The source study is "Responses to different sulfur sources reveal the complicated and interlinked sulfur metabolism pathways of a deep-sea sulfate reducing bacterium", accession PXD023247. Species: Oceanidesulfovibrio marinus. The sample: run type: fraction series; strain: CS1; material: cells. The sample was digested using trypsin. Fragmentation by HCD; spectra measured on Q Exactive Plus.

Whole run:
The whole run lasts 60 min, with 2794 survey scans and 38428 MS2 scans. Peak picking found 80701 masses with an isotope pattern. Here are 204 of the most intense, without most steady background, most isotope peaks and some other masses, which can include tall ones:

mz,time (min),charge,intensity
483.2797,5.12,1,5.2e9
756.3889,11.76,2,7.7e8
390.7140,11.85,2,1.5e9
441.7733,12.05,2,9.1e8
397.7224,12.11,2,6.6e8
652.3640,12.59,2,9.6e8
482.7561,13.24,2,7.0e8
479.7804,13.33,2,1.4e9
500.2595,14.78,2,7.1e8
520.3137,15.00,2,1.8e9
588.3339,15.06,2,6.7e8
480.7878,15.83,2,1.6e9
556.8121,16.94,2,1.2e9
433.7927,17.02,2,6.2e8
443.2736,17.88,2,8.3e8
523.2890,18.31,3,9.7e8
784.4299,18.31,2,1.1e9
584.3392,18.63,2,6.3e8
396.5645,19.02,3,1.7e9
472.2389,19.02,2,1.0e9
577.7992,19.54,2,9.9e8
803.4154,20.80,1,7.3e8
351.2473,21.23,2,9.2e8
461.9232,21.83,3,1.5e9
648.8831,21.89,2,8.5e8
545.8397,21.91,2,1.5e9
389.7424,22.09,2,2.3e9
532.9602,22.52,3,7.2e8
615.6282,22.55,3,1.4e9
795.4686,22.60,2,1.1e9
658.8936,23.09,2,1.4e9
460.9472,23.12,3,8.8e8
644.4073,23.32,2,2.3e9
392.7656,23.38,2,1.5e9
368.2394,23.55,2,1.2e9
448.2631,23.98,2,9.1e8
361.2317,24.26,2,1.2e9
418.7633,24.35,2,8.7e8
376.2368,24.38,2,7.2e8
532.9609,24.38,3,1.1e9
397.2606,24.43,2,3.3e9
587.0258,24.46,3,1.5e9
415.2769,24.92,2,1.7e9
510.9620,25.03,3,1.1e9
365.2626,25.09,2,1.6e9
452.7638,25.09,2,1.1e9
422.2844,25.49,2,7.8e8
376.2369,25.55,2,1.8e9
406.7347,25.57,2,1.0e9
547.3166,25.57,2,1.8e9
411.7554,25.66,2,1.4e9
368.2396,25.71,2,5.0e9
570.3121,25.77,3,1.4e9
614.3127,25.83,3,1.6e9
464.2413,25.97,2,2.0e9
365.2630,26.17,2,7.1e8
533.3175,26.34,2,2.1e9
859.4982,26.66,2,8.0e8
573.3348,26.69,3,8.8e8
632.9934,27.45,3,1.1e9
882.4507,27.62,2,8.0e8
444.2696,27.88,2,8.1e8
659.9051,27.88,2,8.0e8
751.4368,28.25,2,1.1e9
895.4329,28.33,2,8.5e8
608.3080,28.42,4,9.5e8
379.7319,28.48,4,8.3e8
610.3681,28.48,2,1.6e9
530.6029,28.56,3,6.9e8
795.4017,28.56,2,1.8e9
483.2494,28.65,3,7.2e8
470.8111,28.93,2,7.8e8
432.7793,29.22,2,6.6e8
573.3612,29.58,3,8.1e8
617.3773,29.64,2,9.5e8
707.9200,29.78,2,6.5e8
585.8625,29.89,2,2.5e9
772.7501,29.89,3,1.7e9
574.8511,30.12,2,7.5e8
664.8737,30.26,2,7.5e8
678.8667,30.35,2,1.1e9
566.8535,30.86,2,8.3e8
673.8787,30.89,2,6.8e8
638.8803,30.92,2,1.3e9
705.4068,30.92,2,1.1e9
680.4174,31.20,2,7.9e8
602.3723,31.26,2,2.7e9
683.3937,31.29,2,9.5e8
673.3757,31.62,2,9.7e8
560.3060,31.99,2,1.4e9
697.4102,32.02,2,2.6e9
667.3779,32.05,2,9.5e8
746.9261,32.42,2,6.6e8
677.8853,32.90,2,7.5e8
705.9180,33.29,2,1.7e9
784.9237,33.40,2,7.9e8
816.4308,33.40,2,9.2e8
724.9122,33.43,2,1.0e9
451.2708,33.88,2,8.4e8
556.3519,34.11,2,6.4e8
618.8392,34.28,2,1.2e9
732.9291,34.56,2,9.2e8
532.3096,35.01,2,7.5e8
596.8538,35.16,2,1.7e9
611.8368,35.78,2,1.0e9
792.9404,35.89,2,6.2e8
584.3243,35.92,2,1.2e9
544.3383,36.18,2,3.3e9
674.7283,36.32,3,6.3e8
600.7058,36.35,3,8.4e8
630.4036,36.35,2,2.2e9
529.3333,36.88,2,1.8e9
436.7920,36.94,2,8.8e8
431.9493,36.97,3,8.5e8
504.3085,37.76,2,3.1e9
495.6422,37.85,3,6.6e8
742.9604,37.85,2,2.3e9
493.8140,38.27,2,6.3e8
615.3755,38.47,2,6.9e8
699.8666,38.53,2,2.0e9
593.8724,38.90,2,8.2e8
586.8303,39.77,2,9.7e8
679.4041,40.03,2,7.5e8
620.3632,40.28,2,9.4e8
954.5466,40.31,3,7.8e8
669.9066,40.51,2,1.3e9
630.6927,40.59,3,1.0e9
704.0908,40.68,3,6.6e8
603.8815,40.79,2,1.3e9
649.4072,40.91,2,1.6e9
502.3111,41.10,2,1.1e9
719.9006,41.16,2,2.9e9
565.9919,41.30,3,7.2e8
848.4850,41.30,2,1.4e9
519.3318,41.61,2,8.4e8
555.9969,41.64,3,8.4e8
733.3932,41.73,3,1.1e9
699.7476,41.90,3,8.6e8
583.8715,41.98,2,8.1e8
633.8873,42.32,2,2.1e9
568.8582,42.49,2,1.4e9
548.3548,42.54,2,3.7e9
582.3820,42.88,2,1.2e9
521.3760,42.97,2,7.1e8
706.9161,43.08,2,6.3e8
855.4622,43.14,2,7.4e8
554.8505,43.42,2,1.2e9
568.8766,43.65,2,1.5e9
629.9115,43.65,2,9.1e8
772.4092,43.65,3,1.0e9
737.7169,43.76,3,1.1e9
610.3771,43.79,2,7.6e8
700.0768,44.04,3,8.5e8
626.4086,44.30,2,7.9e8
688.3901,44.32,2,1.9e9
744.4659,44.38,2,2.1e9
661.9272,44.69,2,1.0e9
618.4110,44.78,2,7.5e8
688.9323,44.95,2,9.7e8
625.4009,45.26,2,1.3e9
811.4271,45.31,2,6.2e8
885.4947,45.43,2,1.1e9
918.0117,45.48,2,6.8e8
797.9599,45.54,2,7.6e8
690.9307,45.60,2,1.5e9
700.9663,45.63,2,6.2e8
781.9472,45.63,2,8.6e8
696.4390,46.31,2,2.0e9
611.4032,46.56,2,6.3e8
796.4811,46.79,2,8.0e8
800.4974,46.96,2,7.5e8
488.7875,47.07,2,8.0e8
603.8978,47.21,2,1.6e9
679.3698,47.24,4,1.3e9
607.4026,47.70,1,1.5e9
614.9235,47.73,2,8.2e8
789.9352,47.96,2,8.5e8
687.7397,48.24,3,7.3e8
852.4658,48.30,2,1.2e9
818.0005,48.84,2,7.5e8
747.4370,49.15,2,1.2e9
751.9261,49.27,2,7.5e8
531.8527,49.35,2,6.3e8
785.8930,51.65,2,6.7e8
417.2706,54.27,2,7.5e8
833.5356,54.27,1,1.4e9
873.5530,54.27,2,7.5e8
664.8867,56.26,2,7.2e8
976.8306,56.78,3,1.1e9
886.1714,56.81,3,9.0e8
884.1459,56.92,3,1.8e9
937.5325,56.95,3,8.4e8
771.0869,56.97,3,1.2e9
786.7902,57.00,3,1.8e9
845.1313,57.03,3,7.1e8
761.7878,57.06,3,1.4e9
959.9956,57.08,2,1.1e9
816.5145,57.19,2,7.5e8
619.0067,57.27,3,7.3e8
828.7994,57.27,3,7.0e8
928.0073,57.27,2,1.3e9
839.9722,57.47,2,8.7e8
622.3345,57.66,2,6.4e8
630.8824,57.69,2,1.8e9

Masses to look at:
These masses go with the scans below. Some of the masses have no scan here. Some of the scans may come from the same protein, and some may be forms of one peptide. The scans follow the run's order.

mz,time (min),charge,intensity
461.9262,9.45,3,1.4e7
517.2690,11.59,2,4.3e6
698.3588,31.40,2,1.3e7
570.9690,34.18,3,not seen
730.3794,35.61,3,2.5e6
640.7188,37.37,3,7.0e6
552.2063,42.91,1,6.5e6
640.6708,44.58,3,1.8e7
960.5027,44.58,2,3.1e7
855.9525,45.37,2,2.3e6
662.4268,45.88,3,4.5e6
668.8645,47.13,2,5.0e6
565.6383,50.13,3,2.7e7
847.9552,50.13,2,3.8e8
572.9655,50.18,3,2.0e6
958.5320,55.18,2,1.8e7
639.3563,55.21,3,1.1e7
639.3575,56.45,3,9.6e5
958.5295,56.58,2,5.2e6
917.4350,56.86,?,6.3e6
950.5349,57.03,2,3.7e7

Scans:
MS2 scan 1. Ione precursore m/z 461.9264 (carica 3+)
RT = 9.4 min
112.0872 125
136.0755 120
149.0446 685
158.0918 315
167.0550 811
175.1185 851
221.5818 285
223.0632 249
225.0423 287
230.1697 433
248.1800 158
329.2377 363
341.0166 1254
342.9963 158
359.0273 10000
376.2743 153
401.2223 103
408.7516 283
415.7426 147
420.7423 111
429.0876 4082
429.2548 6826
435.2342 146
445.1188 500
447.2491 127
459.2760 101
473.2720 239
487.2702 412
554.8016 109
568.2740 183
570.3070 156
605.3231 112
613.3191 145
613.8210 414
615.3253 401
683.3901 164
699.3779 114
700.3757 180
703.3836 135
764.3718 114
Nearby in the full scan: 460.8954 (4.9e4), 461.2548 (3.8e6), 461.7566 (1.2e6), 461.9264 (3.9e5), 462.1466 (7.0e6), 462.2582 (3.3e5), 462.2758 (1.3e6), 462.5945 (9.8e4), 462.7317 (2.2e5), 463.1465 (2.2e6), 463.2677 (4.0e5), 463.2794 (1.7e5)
Rank 1: [TMT6plex]-NK[TMT6plex]DEYTR
Match confidence: 55%
Runners-up: another sequence or form - 45%
From: SufD family Fe-S cluster assembly protein (DQK91_11755, A0A6P1ZIQ2), if the peptide is right
Fragment matches:
112.0872 125 (immonium R-NH3)
136.0755 120 (immonium Y)
149.0446 685 (?)
158.0918 315 (y1-NH3)
167.0550 811 (?)
175.1185 851 (y1)
221.5818 285 (?)
223.0632 249 (?)
225.0423 287 (?)
230.1697 433 (cleaved tag)
248.1800 158 (?)
329.2377 363 (?)
341.0166 1254 (?)
342.9963 158 (?)
359.0273 10000 (?)
376.2743 153 (?)
401.2223 103 (?)
408.7516 283 (b3(2+))
415.7426 147 (?)
420.7423 111 (?)
429.0876 4082 (?)
429.2548 6826 (?)
435.2342 146 (?)
445.1188 500 (?)
447.2491 127 (?)
459.2760 101 (?)
473.2720 239 (b4(2+))
487.2702 412 (?)
554.8016 109 (b5(2+))
568.2740 183 (y4)
570.3070 156 (?)
605.3231 112 (b6(2+))
613.3191 145 (?)
613.8210 414 (?)
615.3253 401 (?)
683.3901 164 (?)
699.3779 114 (?)
700.3757 180 (?)
703.3836 135 (?)
764.3718 114 (?)

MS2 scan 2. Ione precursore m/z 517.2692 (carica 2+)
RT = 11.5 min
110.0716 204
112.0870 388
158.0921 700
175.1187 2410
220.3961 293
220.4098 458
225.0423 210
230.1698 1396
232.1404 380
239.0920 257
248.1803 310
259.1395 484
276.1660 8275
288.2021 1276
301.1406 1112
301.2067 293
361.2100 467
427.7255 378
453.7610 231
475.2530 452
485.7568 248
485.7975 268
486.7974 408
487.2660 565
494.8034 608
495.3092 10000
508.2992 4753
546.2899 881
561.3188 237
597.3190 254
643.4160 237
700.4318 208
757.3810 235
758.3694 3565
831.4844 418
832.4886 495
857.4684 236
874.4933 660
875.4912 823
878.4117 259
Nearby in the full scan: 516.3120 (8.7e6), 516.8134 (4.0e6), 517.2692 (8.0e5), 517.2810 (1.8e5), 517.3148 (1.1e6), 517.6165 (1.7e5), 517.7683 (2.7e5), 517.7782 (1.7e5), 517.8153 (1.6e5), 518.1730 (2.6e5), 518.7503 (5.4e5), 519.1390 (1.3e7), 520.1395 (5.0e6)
Rank 1: [TMT6plex]-MNAPDTR
Match confidence: 95%
From: SufD family Fe-S cluster assembly protein (DQK91_11755, A0A6P1ZIQ2)
Fragment matches:
110.0716 204 (?)
112.0870 388 (immonium R-NH3)
158.0921 700 (y1-NH3)
175.1187 2410 (y1)
220.3961 293 (?)
220.4098 458 (?)
225.0423 210 (?)
230.1698 1396 (cleaved tag)
232.1404 380 (?)
239.0920 257 (?)
248.1803 310 (?)
259.1395 484 (y2-NH3)
276.1660 8275 (y2)
288.2021 1276 (?)
301.1406 1112 (?)
301.2067 293 (?)
361.2100 467 (b1)
427.7255 378 (?)
453.7610 231 (?)
475.2530 452 (b2)
485.7568 248 (?)
485.7975 268 (?)
486.7974 408 (?)
487.2660 565 (?)
494.8034 608 (?)
495.3092 10000 (?)
508.2992 4753 (?)
546.2899 881 (b3)
561.3188 237 (?)
597.3190 254 (?)
643.4160 237 (?)
700.4318 208 (?)
757.3810 235 (?)
758.3694 3565 (b5)
831.4844 418 (?)
832.4886 495 (?)
857.4684 236 (?)
874.4933 660 (?)
875.4912 823 (?)
878.4117 259 (?)

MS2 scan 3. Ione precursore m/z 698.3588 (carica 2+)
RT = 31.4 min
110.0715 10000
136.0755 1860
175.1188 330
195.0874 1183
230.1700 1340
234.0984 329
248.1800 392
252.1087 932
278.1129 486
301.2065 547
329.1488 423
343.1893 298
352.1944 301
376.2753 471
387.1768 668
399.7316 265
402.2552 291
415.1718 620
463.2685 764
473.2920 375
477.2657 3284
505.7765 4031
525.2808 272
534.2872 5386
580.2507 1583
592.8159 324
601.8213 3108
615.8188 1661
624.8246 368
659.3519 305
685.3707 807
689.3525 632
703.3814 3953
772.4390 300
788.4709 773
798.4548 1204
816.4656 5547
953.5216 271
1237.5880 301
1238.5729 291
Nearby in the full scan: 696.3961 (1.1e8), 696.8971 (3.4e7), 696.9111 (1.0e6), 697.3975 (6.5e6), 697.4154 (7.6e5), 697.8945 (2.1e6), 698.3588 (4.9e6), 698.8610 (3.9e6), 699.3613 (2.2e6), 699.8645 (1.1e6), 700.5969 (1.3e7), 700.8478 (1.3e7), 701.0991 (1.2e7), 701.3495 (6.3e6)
Rank 1: [TMT6plex]-ATAETLHGGYF
Match confidence: 99%
From: SufD family Fe-S cluster assembly protein (DQK91_11755, A0A6P1ZIQ2)
Fragment matches:
110.0715 10000 (immonium H)
136.0755 1860 (immonium Y)
175.1188 330 (?)
195.0874 1183 (internal-HG)
230.1700 1340 (cleaved tag)
234.0984 329 (?)
248.1800 392 (?)
252.1087 932 (internal-HGG)
278.1129 486 (internal-GGY)
301.2065 547 (b1)
329.1488 423 (y2)
343.1893 298 (?)
352.1944 301 (?)
376.2753 471 (?)
387.1768 668 (?)
399.7316 265 (?)
402.2552 291 (b2)
415.1718 620 (internal-HGGY)
463.2685 764 (?)
473.2920 375 (b3)
477.2657 3284 (b7(2+))
505.7765 4031 (b8(2+))
525.2808 272 (b9-H2O(2+))
534.2872 5386 (b9(2+))
580.2507 1583 (y5)
592.8159 324 (?)
601.8213 3108 (?)
615.8188 1661 (b10(2+))
624.8246 368 (?)
659.3519 305 (?)
685.3707 807 (b5-H2O)
689.3525 632 (p-H2O(2+))
703.3814 3953 (b5)
772.4390 300 (?)
788.4709 773 (a6)
798.4548 1204 (b6-H2O)
816.4656 5547 (b6)
953.5216 271 (b7)
1237.5880 301 (?)
1238.5729 291 (?)

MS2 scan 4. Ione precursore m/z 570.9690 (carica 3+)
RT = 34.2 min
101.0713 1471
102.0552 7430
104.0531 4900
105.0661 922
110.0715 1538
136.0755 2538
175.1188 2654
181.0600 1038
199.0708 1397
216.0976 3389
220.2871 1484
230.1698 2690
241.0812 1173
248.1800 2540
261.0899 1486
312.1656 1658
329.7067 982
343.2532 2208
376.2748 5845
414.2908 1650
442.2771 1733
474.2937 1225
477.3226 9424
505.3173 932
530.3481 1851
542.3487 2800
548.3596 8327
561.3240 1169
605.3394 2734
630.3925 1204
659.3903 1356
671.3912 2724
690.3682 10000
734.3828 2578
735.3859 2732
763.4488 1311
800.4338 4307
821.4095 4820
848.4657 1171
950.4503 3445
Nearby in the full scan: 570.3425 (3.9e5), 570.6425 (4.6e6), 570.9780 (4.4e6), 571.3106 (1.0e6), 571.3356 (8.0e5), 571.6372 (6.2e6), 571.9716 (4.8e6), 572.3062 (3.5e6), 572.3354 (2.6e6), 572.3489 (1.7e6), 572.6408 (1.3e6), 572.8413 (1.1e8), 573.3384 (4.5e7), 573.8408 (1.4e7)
Rank 1: [TMT6plex]-IAQEEIEYLM[Oxidation]AR
Match confidence: 99%
From: SufD family Fe-S cluster assembly protein (DQK91_11755, A0A6P1ZIQ2)
Fragment matches:
101.0713 1471 (immonium Q)
102.0552 7430 (immonium E)
104.0531 4900 (immonium M)
105.0661 922 (?)
110.0715 1538 (?)
136.0755 2538 (immonium Y)
175.1188 2654 (y1)
181.0600 1038 (?)
199.0708 1397 (?)
216.0976 3389 (?)
220.2871 1484 (?)
230.1698 2690 (cleaved tag)
241.0812 1173 (?)
248.1800 2540 (?)
261.0899 1486 (?)
312.1656 1658 (?)
329.7067 982 (?)
343.2532 2208 (b1)
376.2748 5845 (?)
414.2908 1650 (b2)
442.2771 1733 (y4-CH4SO)
474.2937 1225 (?)
477.3226 9424 (?)
505.3173 932 (?)
530.3481 1851 (?)
542.3487 2800 (b3)
548.3596 8327 (?)
561.3240 1169 (?)
605.3394 2734 (y5-CH4SO)
630.3925 1204 (?)
659.3903 1356 (?)
671.3912 2724 (b4)
690.3682 10000 (?)
734.3828 2578 (y6-CH4SO)
735.3859 2732 (?)
763.4488 1311 (?)
800.4338 4307 (b5)
821.4095 4820 (?)
848.4657 1171 (?)
950.4503 3445 (?)

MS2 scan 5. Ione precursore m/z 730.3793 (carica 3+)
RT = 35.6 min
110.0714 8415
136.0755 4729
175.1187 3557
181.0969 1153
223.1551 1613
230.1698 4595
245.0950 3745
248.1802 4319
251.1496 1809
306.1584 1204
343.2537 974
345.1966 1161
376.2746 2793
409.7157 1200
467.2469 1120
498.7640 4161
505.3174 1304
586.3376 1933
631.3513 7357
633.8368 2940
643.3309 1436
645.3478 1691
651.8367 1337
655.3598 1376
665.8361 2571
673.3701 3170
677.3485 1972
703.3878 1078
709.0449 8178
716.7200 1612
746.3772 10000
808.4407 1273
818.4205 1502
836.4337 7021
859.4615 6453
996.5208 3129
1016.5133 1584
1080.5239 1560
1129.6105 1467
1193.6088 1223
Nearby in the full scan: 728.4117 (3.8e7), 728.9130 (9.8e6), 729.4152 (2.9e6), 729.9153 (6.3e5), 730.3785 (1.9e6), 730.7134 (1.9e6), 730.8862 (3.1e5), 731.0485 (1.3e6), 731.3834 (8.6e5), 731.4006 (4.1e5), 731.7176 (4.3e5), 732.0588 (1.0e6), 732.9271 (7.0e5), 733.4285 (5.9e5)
Rank 1: [TMT6plex]-DLQSYPM[Oxidation]IHLN[Deamidated]GTGAVAR
Match confidence: 98%
From: SufD family Fe-S cluster assembly protein (DQK91_11755, A0A6P1ZIQ2)
Fragment matches:
110.0714 8415 (immonium H)
136.0755 4729 (immonium Y)
175.1187 3557 (y1)
181.0969 1153 (?)
223.1551 1613 (internal-IH-CO)
230.1698 4595 (cleaved tag)
245.0950 3745 (internal-PM[Oxidation])
248.1802 4319 (?)
251.1496 1809 (internal-IH)
306.1584 1204 (?)
343.2537 974 (?)
345.1966 1161 (b1)
376.2746 2793 (?)
409.7157 1200 (?)
467.2469 1120 (?)
498.7640 4161 (y10(2+))
505.3174 1304 (?)
586.3376 1933 (b3)
631.3513 7357 (y7)
633.8368 2940 (?)
643.3309 1436 (?)
645.3478 1691 (y13-CH4SO(2+))
651.8367 1337 (?)
655.3598 1376 (b4-H2O)
665.8361 2571 (b9(2+))
673.3701 3170 (b4)
677.3485 1972 (y13(2+))
703.3878 1078 (?)
709.0449 8178 (p-CH4SO(3+))
716.7200 1612 (?)
746.3772 10000 (y8)
808.4407 1273 (a5)
818.4205 1502 (b5-H2O)
836.4337 7021 (b5)
859.4615 6453 (y9)
996.5208 3129 (y10)
1016.5133 1584 (?)
1080.5239 1560 (b7)
1129.6105 1467 (b8-CH4SO)
1193.6088 1223 (b8)

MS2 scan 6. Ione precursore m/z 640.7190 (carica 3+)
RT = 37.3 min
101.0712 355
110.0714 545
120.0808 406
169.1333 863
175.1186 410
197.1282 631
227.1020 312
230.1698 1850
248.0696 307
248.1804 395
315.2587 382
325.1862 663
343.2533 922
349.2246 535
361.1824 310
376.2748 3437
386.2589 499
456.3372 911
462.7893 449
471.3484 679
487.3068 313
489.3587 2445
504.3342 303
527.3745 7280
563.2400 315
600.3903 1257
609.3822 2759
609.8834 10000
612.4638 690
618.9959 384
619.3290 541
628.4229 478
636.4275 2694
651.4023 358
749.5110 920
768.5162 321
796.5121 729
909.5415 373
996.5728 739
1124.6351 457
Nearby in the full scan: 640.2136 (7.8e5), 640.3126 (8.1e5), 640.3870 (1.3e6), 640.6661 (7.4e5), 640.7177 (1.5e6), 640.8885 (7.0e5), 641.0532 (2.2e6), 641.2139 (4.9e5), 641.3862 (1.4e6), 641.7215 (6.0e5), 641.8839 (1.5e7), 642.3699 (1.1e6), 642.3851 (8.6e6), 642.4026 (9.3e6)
Rank 1: IK[TMT6plex]EPVQSC[Carbamidomethyl]LFIK[TMT6plex]
Match confidence: 99%
From: SufD family Fe-S cluster assembly protein (DQK91_11755, A0A6P1ZIQ2)
Fragment matches:
101.0712 355 (immonium Q)
110.0714 545 (?)
120.0808 406 (immonium F)
169.1333 863 (?)
175.1186 410 (?)
197.1282 631 (?)
227.1020 312 (?)
230.1698 1850 (cleaved tag)
248.0696 307 (?)
248.1804 395 (?)
315.2587 382 (?)
325.1862 663 (internal-PVQ)
343.2533 922 (?)
349.2246 535 (b4(2+))
361.1824 310 (?)
376.2748 3437 (y1)
386.2589 499 (?)
456.3372 911 (?)
462.7893 449 (b6(2+))
471.3484 679 (b2)
487.3068 313 (?)
489.3587 2445 (y2)
504.3342 303 (?)
527.3745 7280 (?)
563.2400 315 (?)
600.3903 1257 (b3)
609.3822 2759 (?)
609.8834 10000 (?)
612.4638 690 (?)
618.9959 384 (?)
619.3290 541 (?)
628.4229 478 (?)
636.4275 2694 (y3)
651.4023 358 (?)
749.5110 920 (y4)
768.5162 321 (a5)
796.5121 729 (b5)
909.5415 373 (y5)
996.5728 739 (y6)
1124.6351 457 (y7)

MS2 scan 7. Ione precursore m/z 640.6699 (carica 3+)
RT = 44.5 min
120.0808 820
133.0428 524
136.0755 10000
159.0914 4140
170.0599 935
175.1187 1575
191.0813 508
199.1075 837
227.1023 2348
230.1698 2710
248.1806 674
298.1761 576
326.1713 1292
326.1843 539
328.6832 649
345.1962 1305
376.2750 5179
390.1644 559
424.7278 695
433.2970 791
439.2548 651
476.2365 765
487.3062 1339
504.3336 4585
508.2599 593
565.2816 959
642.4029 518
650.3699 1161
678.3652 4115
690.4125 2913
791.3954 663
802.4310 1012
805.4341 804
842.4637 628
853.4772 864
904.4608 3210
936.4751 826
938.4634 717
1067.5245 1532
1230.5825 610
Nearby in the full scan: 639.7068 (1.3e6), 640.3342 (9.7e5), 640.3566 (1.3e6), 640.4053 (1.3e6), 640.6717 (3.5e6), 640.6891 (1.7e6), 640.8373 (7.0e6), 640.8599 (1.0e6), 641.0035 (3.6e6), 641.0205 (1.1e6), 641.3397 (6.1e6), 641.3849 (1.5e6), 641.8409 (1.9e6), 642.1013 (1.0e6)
Rank 1: [TMT6plex]-YDGLPEYYWQK[TMT6plex]
Match confidence: 98%
From: SufD family Fe-S cluster assembly protein (DQK91_11755, A0A6P1ZIQ2)
Fragment matches:
120.0808 820 (?)
133.0428 524 (?)
136.0755 10000 (immonium Y)
159.0914 4140 (immonium W)
170.0599 935 (?)
175.1187 1575 (?)
191.0813 508 (?)
199.1075 837 (internal-PE-CO)
227.1023 2348 (internal-PE)
230.1698 2710 (cleaved tag)
248.1806 674 (?)
298.1761 576 (?)
326.1713 1292 (?)
326.1843 539 (?)
328.6832 649 (?)
345.1962 1305 (?)
376.2750 5179 (y1)
390.1644 559 (internal-PEY)
424.7278 695 (?)
433.2970 791 (?)
439.2548 651 (?)
476.2365 765 (?)
487.3062 1339 (y2-NH3)
504.3336 4585 (y2)
508.2599 593 (b2)
565.2816 959 (b3)
642.4029 518 (?)
650.3699 1161 (a4)
678.3652 4115 (b4)
690.4125 2913 (y3)
791.3954 663 (?)
802.4310 1012 (?)
805.4341 804 (?)
842.4637 628 (?)
853.4772 864 (y4)
904.4608 3210 (b6)
936.4751 826 (?)
938.4634 717 (?)
1067.5245 1532 (b7)
1230.5825 610 (b8)
Likely interfering peptide: [TMT6plex]-DMPFAFPAR, 2+, precursor 640.84. Ions: 175.1187 y1, 476.2365 b2, 791.3954 b5, 805.4341 y7, 936.4751 y8, 938.4634 b6

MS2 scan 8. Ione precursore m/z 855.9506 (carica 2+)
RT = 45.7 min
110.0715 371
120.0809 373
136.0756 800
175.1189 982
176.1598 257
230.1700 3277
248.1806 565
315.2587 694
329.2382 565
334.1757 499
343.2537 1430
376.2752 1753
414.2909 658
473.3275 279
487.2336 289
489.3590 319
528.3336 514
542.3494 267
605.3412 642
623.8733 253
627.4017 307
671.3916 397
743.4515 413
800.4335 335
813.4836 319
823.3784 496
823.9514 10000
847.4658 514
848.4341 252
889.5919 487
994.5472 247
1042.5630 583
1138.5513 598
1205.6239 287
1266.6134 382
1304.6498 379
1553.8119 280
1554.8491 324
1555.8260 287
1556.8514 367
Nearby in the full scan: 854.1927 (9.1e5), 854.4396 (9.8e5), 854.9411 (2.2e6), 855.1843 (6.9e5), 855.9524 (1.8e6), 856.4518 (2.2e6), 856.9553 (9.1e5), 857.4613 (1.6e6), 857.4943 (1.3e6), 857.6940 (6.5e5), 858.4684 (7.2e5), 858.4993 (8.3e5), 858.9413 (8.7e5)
The same neutral mass as scan 4, in a different charge state, but 12 min later. Shared peaks include that scan's b1, b2, b3, b4, b5 and y1.
Rank 1: [TMT6plex]-IAQEEIEYLM[Oxidation]AR
Match confidence: 99%
From: SufD family Fe-S cluster assembly protein (DQK91_11755, A0A6P1ZIQ2)
Fragment matches:
110.0715 371 (?)
120.0809 373 (?)
136.0756 800 (immonium Y)
175.1189 982 (y1)
176.1598 257 (?)
230.1700 3277 (cleaved tag)
248.1806 565 (?)
315.2587 694 (a1)
329.2382 565 (?)
334.1757 499 (?)
343.2537 1430 (b1)
376.2752 1753 (?)
414.2909 658 (b2)
473.3275 279 (?)
487.2336 289 (?)
489.3590 319 (?)
528.3336 514 (?)
542.3494 267 (b3)
605.3412 642 (y5-CH4SO)
623.8733 253 (?)
627.4017 307 (?)
671.3916 397 (b4)
743.4515 413 (?)
800.4335 335 (b5)
813.4836 319 (?)
823.3784 496 (?)
823.9514 10000 (p-CH4SO(2+))
847.4658 514 (y7-CH4SO)
848.4341 252 (?)
889.5919 487 (?)
994.5472 247 (?)
1042.5630 583 (b7)
1138.5513 598 (?)
1205.6239 287 (b8)
1266.6134 382 (?)
1304.6498 379 (y11-CH4SO)
1553.8119 280 (?)
1554.8491 324 (?)
1555.8260 287 (?)
1556.8514 367 (?)

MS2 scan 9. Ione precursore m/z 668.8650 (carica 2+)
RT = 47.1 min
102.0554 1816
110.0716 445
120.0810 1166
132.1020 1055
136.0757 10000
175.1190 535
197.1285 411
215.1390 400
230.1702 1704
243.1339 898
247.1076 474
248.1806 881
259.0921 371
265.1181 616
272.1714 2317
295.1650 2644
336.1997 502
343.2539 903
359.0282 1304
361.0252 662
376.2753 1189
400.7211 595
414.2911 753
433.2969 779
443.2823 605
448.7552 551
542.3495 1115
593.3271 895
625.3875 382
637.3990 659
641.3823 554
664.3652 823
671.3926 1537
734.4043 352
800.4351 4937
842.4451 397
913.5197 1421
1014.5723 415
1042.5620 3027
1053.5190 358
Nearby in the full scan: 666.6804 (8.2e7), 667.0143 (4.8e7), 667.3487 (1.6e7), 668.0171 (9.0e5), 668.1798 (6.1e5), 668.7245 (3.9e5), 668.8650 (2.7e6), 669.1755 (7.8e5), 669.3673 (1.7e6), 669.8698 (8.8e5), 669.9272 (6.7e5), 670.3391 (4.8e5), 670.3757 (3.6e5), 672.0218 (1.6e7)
Relative to scan 4, the neutral mass is about 374.17 Da lighter. The peaks in common include that scan's b1, b2, b3, b4 and b5.
Rank 1: [TMT6plex]-IAQEEIEYL
Match confidence: 99%
From: SufD family Fe-S cluster assembly protein (DQK91_11755, A0A6P1ZIQ2)
Fragment matches:
102.0554 1816 (immonium E)
110.0716 445 (?)
120.0810 1166 (?)
132.1020 1055 (y1)
136.0757 10000 (immonium Y)
175.1190 535 (?)
197.1285 411 (?)
215.1390 400 (internal-EI-CO)
230.1702 1704 (cleaved tag)
243.1339 898 (internal-EI)
247.1076 474 (?)
248.1806 881 (?)
259.0921 371 (internal-EE)
265.1181 616 (?)
272.1714 2317 (?)
295.1650 2644 (y2)
336.1997 502 (?)
343.2539 903 (b1)
359.0282 1304 (?)
361.0252 662 (?)
376.2753 1189 (?)
400.7211 595 (?)
414.2911 753 (b2)
433.2969 779 (?)
443.2823 605 (?)
448.7552 551 (?)
542.3495 1115 (b3)
593.3271 895 (?)
625.3875 382 (?)
637.3990 659 (?)
641.3823 554 (?)
664.3652 823 (?)
671.3926 1537 (b4)
734.4043 352 (?)
800.4351 4937 (b5)
842.4451 397 (?)
913.5197 1421 (b6)
1014.5723 415 (a7)
1042.5620 3027 (b7)
1053.5190 358 (?)

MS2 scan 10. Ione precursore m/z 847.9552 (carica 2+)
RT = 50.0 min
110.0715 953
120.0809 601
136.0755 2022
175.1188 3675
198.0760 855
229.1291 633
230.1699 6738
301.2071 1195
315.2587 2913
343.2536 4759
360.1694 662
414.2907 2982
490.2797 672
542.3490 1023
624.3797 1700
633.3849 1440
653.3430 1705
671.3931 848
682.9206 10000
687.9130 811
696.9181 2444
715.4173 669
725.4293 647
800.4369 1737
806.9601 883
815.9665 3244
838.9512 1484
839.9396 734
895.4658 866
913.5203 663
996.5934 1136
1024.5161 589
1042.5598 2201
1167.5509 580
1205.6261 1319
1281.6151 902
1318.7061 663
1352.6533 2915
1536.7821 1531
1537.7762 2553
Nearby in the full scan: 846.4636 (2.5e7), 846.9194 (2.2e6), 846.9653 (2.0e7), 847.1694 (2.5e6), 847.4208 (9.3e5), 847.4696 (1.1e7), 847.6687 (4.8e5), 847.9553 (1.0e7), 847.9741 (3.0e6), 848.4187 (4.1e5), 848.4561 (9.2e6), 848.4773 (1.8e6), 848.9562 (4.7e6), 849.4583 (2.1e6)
Against scan 4, this peptide measures about 15.99 Da lighter. The peaks in common include that scan's b1, b2, b3, b4, b5 and y1.
Rank 1: [TMT6plex]-IAQEEIEYLMAR
Match confidence: 99%
From: SufD family Fe-S cluster assembly protein (DQK91_11755, A0A6P1ZIQ2)
Fragment matches:
110.0715 953 (?)
120.0809 601 (?)
136.0755 2022 (immonium Y)
175.1188 3675 (y1)
198.0760 855 (?)
229.1291 633 (y2-NH3)
230.1699 6738 (cleaved tag)
301.2071 1195 (?)
315.2587 2913 (a1)
343.2536 4759 (b1)
360.1694 662 (y3-NH3)
414.2907 2982 (b2)
490.2797 672 (y4)
542.3490 1023 (b3)
624.3797 1700 (?)
633.3849 1440 (?)
653.3430 1705 (y5)
671.3931 848 (b4)
682.9206 10000 (?)
687.9130 811 (?)
696.9181 2444 (?)
715.4173 669 (?)
725.4293 647 (?)
800.4369 1737 (b5)
806.9601 883 (?)
815.9665 3244 (?)
838.9512 1484 (p-H2O(2+))
839.9396 734 (?)
895.4658 866 (y7)
913.5203 663 (b6)
996.5934 1136 (?)
1024.5161 589 (y8)
1042.5598 2201 (b7)
1167.5509 580 (?)
1205.6261 1319 (b8)
1281.6151 902 (y10)
1318.7061 663 (b9)
1352.6533 2915 (y11)
1536.7821 1531 (?)
1537.7762 2553 (?)

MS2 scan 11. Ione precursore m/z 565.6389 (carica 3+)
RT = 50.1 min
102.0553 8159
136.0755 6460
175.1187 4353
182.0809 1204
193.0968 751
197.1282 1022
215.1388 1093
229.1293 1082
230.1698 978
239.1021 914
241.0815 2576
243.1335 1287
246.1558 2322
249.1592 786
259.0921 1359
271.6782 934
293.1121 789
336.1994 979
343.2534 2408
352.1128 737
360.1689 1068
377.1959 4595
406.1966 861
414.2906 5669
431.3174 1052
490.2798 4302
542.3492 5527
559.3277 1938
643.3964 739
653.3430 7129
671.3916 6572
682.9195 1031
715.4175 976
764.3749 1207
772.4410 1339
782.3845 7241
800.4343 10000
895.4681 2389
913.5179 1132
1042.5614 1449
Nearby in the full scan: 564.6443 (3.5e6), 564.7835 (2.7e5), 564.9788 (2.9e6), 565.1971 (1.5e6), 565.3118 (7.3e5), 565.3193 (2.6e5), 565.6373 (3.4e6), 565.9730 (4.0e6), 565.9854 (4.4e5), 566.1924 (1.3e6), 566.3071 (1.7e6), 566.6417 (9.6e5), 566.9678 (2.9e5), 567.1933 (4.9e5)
Same neutral mass as scan 10, at another charge and at about the same time. Shared peaks include that scan's b4, b5, b6, b7, y1, y4, y5 and y7.
Rank 1: [TMT6plex]-IAQEEIEYLMAR
Match confidence: 99%
From: SufD family Fe-S cluster assembly protein (DQK91_11755, A0A6P1ZIQ2)
Fragment matches:
102.0553 8159 (immonium E)
136.0755 6460 (immonium Y)
175.1187 4353 (y1)
182.0809 1204 (?)
193.0968 751 (?)
197.1282 1022 (?)
215.1388 1093 (internal-EI-CO)
229.1293 1082 (y2-NH3)
230.1698 978 (cleaved tag)
239.1021 914 (?)
241.0815 2576 (internal-EE-H2O)
243.1335 1287 (internal-EI)
246.1558 2322 (y2)
249.1592 786 (?)
259.0921 1359 (internal-EE)
271.6782 934 (?)
293.1121 789 (internal-EY)
336.1994 979 (?)
343.2534 2408 (b1)
352.1128 737 (?)
360.1689 1068 (y3-NH3)
377.1959 4595 (y3)
406.1966 861 (internal-IEY)
414.2906 5669 (b2)
431.3174 1052 (?)
490.2798 4302 (y4)
542.3492 5527 (b3)
559.3277 1938 (?)
643.3964 739 (a4)
653.3430 7129 (y5)
671.3916 6572 (b4)
682.9195 1031 (?)
715.4175 976 (?)
764.3749 1207 (y6-H2O)
772.4410 1339 (a5)
782.3845 7241 (y6)
800.4343 10000 (b5)
895.4681 2389 (y7)
913.5179 1132 (b6)
1042.5614 1449 (b7)

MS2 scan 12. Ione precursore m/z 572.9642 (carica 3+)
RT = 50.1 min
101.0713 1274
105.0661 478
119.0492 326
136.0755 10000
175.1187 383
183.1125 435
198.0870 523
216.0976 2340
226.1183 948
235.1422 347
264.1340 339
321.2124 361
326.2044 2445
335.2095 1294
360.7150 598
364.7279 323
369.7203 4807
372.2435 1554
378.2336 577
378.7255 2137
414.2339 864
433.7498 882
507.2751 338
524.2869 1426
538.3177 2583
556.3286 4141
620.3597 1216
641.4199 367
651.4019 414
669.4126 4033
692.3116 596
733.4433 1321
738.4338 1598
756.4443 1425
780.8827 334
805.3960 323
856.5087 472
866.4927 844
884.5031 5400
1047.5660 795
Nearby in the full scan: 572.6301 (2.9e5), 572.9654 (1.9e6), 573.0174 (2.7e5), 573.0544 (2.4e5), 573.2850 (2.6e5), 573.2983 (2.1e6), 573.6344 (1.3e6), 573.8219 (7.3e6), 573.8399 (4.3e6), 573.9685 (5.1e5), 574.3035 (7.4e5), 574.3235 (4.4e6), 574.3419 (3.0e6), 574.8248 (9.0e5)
Rank 1: unidentified

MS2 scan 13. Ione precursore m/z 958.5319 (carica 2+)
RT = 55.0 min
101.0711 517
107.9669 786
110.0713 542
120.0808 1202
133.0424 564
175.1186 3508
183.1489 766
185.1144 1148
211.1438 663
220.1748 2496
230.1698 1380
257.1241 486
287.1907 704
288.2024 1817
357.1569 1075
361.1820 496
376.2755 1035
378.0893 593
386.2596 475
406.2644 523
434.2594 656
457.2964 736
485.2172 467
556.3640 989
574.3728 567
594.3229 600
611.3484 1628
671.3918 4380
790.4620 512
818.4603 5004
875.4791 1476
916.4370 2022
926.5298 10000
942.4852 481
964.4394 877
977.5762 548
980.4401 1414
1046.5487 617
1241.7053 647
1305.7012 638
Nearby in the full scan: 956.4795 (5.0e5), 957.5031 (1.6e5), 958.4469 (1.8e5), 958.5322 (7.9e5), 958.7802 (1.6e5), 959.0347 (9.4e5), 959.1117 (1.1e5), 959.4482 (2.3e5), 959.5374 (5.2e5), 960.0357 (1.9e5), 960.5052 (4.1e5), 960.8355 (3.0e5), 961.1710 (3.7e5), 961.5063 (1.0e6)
Rank 1: [TMT6plex]-GFLNVDIM[Oxidation]GLPPELR
Match confidence: 90%
From: SufD family Fe-S cluster assembly protein (DQK91_11755, A0A6P1ZIQ2)
Fragment matches:
101.0711 517 (?)
107.9669 786 (?)
110.0713 542 (?)
120.0808 1202 (immonium F)
133.0424 564 (?)
175.1186 3508 (y1)
183.1489 766 (?)
185.1144 1148 (?)
211.1438 663 (?)
220.1748 2496 (?)
230.1698 1380 (cleaved tag)
257.1241 486 (?)
287.1907 704 (b1)
288.2024 1817 (y2)
357.1569 1075 (?)
361.1820 496 (?)
376.2755 1035 (?)
378.0893 593 (?)
386.2596 475 (?)
406.2644 523 (a2)
434.2594 656 (b2)
457.2964 736 (?)
485.2172 467 (?)
556.3640 989 (?)
574.3728 567 (?)
594.3229 600 (y5-NH3)
611.3484 1628 (y5)
671.3918 4380 (?)
790.4620 512 (?)
818.4603 5004 (?)
875.4791 1476 (b6)
916.4370 2022 (?)
926.5298 10000 (p-CH4SO(2+))
942.4852 481 (?)
964.4394 877 (?)
977.5762 548 (y9-CH4SO)
980.4401 1414 (?)
1046.5487 617 (?)
1241.7053 647 (b10-CH4SO)
1305.7012 638 (b10)

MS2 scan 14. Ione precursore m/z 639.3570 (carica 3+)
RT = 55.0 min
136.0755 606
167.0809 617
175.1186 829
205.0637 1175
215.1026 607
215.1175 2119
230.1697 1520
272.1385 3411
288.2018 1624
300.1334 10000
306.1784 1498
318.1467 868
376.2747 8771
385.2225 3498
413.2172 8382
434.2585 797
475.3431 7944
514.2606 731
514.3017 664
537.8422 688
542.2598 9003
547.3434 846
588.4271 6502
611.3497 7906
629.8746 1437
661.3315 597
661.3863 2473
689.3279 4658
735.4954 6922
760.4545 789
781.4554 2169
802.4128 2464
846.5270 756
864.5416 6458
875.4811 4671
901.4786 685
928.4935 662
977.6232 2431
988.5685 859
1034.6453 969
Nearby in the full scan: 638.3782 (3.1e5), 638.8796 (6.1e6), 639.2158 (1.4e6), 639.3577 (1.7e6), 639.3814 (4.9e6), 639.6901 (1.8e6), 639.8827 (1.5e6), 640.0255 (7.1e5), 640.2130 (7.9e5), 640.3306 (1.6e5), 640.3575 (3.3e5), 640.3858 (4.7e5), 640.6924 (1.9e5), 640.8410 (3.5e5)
Same neutral mass as scan 13, in a different charge state and at about the same time. Recurring here: scan 13's b2, b6, y1, y2 and y5.
Rank 1: [TMT6plex]-GFLNVDIM[Oxidation]GLPPELR
Match confidence: 99%
From: SufD family Fe-S cluster assembly protein (DQK91_11755, A0A6P1ZIQ2)
Fragment matches:
136.0755 606 (?)
167.0809 617 (?)
175.1186 829 (y1)
205.0637 1175 (?)
215.1026 607 (?)
215.1175 2119 (?)
230.1697 1520 (cleaved tag)
272.1385 3411 (?)
288.2018 1624 (y2)
300.1334 10000 (?)
306.1784 1498 (y5(2+))
318.1467 868 (internal-IM[Oxidation]G)
376.2747 8771 (?)
385.2225 3498 (?)
413.2172 8382 (?)
434.2585 797 (b2)
475.3431 7944 (?)
514.2606 731 (?)
514.3017 664 (y4)
537.8422 688 (?)
542.2598 9003 (?)
547.3434 846 (b3)
588.4271 6502 (?)
611.3497 7906 (y5)
629.8746 1437 (?)
661.3315 597 (?)
661.3863 2473 (b4)
689.3279 4658 (?)
735.4954 6922 (?)
760.4545 789 (b5)
781.4554 2169 (y7)
802.4128 2464 (?)
846.5270 756 (?)
864.5416 6458 (?)
875.4811 4671 (b6)
901.4786 685 (?)
928.4935 662 (y8)
977.6232 2431 (?)
988.5685 859 (b7)
1034.6453 969 (?)

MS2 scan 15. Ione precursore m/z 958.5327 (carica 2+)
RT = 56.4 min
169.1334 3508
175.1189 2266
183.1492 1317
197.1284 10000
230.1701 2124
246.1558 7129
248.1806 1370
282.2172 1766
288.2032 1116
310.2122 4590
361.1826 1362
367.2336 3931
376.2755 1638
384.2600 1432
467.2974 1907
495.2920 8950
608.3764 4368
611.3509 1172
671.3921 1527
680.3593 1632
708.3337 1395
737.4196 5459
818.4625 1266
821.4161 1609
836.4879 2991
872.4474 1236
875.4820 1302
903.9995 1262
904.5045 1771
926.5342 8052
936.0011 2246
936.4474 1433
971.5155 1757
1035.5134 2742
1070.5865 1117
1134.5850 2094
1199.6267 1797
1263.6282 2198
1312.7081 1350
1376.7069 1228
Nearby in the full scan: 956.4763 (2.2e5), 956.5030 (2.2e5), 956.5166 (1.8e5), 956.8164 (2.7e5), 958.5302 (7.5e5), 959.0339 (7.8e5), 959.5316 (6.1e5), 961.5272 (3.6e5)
Same precursor as scan 13. The peaks in common include scan 13's b6, y1, y2 and y5.
Rank 1: [TMT6plex]-GFLNVDIM[Oxidation]GLPPELR
Match confidence: 90%
From: SufD family Fe-S cluster assembly protein (DQK91_11755, A0A6P1ZIQ2)
Fragment matches:
169.1334 3508 (?)
175.1189 2266 (y1)
183.1492 1317 (?)
197.1284 10000 (?)
230.1701 2124 (cleaved tag)
246.1558 7129 (?)
248.1806 1370 (?)
282.2172 1766 (?)
288.2032 1116 (y2)
310.2122 4590 (?)
361.1826 1362 (?)
367.2336 3931 (?)
376.2755 1638 (?)
384.2600 1432 (?)
467.2974 1907 (?)
495.2920 8950 (?)
608.3764 4368 (?)
611.3509 1172 (y5)
671.3921 1527 (?)
680.3593 1632 (?)
708.3337 1395 (?)
737.4196 5459 (?)
818.4625 1266 (?)
821.4161 1609 (?)
836.4879 2991 (?)
872.4474 1236 (?)
875.4820 1302 (b6)
903.9995 1262 (?)
904.5045 1771 (?)
926.5342 8052 (p-CH4SO(2+))
936.0011 2246 (?)
936.4474 1433 (?)
971.5155 1757 (?)
1035.5134 2742 (?)
1070.5865 1117 (?)
1134.5850 2094 (?)
1199.6267 1797 (?)
1263.6282 2198 (?)
1312.7081 1350 (?)
1376.7069 1228 (?)

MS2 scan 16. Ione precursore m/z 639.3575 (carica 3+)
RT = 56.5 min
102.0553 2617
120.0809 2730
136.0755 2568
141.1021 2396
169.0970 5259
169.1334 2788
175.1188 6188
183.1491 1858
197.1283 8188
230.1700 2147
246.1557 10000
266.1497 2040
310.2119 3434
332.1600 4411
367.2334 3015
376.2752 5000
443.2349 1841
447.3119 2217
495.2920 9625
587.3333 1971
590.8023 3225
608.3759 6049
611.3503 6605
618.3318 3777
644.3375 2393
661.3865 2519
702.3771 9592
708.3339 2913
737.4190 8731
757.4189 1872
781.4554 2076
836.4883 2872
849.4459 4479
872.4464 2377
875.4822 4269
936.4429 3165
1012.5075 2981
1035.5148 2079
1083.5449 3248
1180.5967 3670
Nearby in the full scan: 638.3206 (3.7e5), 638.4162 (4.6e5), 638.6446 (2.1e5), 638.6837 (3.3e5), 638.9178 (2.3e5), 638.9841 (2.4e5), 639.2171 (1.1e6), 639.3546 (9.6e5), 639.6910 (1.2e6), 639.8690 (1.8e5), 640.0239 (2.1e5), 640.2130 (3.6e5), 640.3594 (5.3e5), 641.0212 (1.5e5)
The same neutral mass as scan 15, in a different charge state and at about the same time. The peaks in common include that scan's b6, y1 and y5.
Rank 1: [TMT6plex]-GFLNVDIM[Oxidation]GLPPELR
Match confidence: 90%
From: SufD family Fe-S cluster assembly protein (DQK91_11755, A0A6P1ZIQ2)
Fragment matches:
102.0553 2617 (immonium E)
120.0809 2730 (immonium F)
136.0755 2568 (?)
141.1021 2396 (?)
169.0970 5259 (?)
169.1334 2788 (?)
175.1188 6188 (y1)
183.1491 1858 (?)
197.1283 8188 (?)
230.1700 2147 (cleaved tag)
246.1557 10000 (?)
266.1497 2040 (?)
310.2119 3434 (?)
332.1600 4411 (?)
367.2334 3015 (?)
376.2752 5000 (?)
443.2349 1841 (?)
447.3119 2217 (?)
495.2920 9625 (?)
587.3333 1971 (?)
590.8023 3225 (?)
608.3759 6049 (?)
611.3503 6605 (y5)
618.3318 3777 (?)
644.3375 2393 (?)
661.3865 2519 (b4)
702.3771 9592 (?)
708.3339 2913 (?)
737.4190 8731 (?)
757.4189 1872 (?)
781.4554 2076 (y7)
836.4883 2872 (?)
849.4459 4479 (?)
872.4464 2377 (?)
875.4822 4269 (b6)
936.4429 3165 (?)
1012.5075 2981 (?)
1035.5148 2079 (?)
1083.5449 3248 (?)
1180.5967 3670 (?)

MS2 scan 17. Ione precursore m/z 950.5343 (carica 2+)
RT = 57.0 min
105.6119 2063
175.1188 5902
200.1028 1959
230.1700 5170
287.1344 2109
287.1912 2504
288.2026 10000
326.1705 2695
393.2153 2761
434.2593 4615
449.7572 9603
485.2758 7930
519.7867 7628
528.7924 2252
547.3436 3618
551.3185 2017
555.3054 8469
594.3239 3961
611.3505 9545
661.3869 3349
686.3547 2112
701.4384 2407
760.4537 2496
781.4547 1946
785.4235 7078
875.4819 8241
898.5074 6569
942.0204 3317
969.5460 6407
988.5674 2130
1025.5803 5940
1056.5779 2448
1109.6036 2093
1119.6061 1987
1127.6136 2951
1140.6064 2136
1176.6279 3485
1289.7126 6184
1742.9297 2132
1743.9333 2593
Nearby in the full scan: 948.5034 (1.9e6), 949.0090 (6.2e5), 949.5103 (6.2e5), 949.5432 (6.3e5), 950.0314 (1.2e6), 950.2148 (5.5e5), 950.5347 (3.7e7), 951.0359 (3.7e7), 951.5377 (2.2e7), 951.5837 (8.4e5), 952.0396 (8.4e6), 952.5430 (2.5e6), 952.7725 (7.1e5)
Compared with scan 14, the neutral mass is about 16.00 Da lighter. Shared peaks include that scan's b4, b5, b6, b7, y1, y2, y5 and y7.
Rank 1: [TMT6plex]-GFLNVDIMGLPPELR
Match confidence: 99%
From: SufD family Fe-S cluster assembly protein (DQK91_11755, A0A6P1ZIQ2)
Fragment matches:
105.6119 2063 (?)
175.1188 5902 (y1)
200.1028 1959 (?)
230.1700 5170 (cleaved tag)
287.1344 2109 (?)
287.1912 2504 (b1)
288.2026 10000 (y2)
326.1705 2695 (?)
393.2153 2761 (?)
434.2593 4615 (b2)
449.7572 9603 (?)
485.2758 7930 (?)
519.7867 7628 (?)
528.7924 2252 (?)
547.3436 3618 (b3)
551.3185 2017 (?)
555.3054 8469 (?)
594.3239 3961 (y5-NH3)
611.3505 9545 (y5)
661.3869 3349 (b4)
686.3547 2112 (?)
701.4384 2407 (?)
760.4537 2496 (b5)
781.4547 1946 (y7)
785.4235 7078 (?)
875.4819 8241 (b6)
898.5074 6569 (?)
942.0204 3317 (p-NH3(2+))
969.5460 6407 (?)
988.5674 2130 (b7)
1025.5803 5940 (y9)
1056.5779 2448 (?)
1109.6036 2093 (?)
1119.6061 1987 (b8)
1127.6136 2951 (?)
1140.6064 2136 (y10)
1176.6279 3485 (b9)
1289.7126 6184 (b10)
1742.9297 2132 (?)
1743.9333 2593 (?)

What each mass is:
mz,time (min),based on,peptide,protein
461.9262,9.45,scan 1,[TMT6plex]-NK[TMT6plex]DEYTR (uncertain),"SufD family Fe-S cluster assembly protein (A0A6P1ZIQ2), if the peptide is right"
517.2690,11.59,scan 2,[TMT6plex]-MNAPDTR,SufD family Fe-S cluster assembly protein (A0A6P1ZIQ2)
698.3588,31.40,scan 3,[TMT6plex]-ATAETLHGGYF,SufD family Fe-S cluster assembly protein (A0A6P1ZIQ2)
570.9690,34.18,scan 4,[TMT6plex]-IAQEEIEYLM[Oxidation]AR,SufD family Fe-S cluster assembly protein (A0A6P1ZIQ2)
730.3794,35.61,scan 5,[TMT6plex]-DLQSYPM[Oxidation]IHLN[Deamidated]GTGAVAR,SufD family Fe-S cluster assembly protein (A0A6P1ZIQ2)
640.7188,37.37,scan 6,IK[TMT6plex]EPVQSC[Carbamidomethyl]LFIK[TMT6plex],SufD family Fe-S cluster assembly protein (A0A6P1ZIQ2)
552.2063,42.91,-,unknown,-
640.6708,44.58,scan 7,[TMT6plex]-YDGLPEYYWQK[TMT6plex],SufD family Fe-S cluster assembly protein (A0A6P1ZIQ2)
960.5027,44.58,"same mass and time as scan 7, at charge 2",[TMT6plex]-YDGLPEYYWQK[TMT6plex],SufD family Fe-S cluster assembly protein (A0A6P1ZIQ2)
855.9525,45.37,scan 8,[TMT6plex]-IAQEEIEYLM[Oxidation]AR,SufD family Fe-S cluster assembly protein (A0A6P1ZIQ2)
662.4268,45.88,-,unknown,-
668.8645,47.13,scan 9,[TMT6plex]-IAQEEIEYL,SufD family Fe-S cluster assembly protein (A0A6P1ZIQ2)
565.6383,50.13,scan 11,[TMT6plex]-IAQEEIEYLMAR,SufD family Fe-S cluster assembly protein (A0A6P1ZIQ2)
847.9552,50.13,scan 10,[TMT6plex]-IAQEEIEYLMAR,SufD family Fe-S cluster assembly protein (A0A6P1ZIQ2)
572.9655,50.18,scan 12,unknown,-
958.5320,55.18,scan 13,[TMT6plex]-GFLNVDIM[Oxidation]GLPPELR,SufD family Fe-S cluster assembly protein (A0A6P1ZIQ2)
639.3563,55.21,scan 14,[TMT6plex]-GFLNVDIM[Oxidation]GLPPELR,SufD family Fe-S cluster assembly protein (A0A6P1ZIQ2)
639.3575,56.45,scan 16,[TMT6plex]-GFLNVDIM[Oxidation]GLPPELR,SufD family Fe-S cluster assembly protein (A0A6P1ZIQ2)
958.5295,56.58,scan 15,[TMT6plex]-GFLNVDIM[Oxidation]GLPPELR,SufD family Fe-S cluster assembly protein (A0A6P1ZIQ2)
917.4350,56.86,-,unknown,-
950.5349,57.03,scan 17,[TMT6plex]-GFLNVDIMGLPPELR,SufD family Fe-S cluster assembly protein (A0A6P1ZIQ2)

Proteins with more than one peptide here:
- Scans 2, 3, 4, 5, 6, 7, 8, 9, 10, 11, 13, 14, 15, 16 and 17: 8 peptides of SufD family Fe-S cluster assembly protein (DQK91_11755, A0A6P1ZIQ2). These scans cover residues 81-91, 102-112, 121-132, 223-240, 261-267, 334-345 and 359-373 of its 388 residues. Scan 1 may belong here too.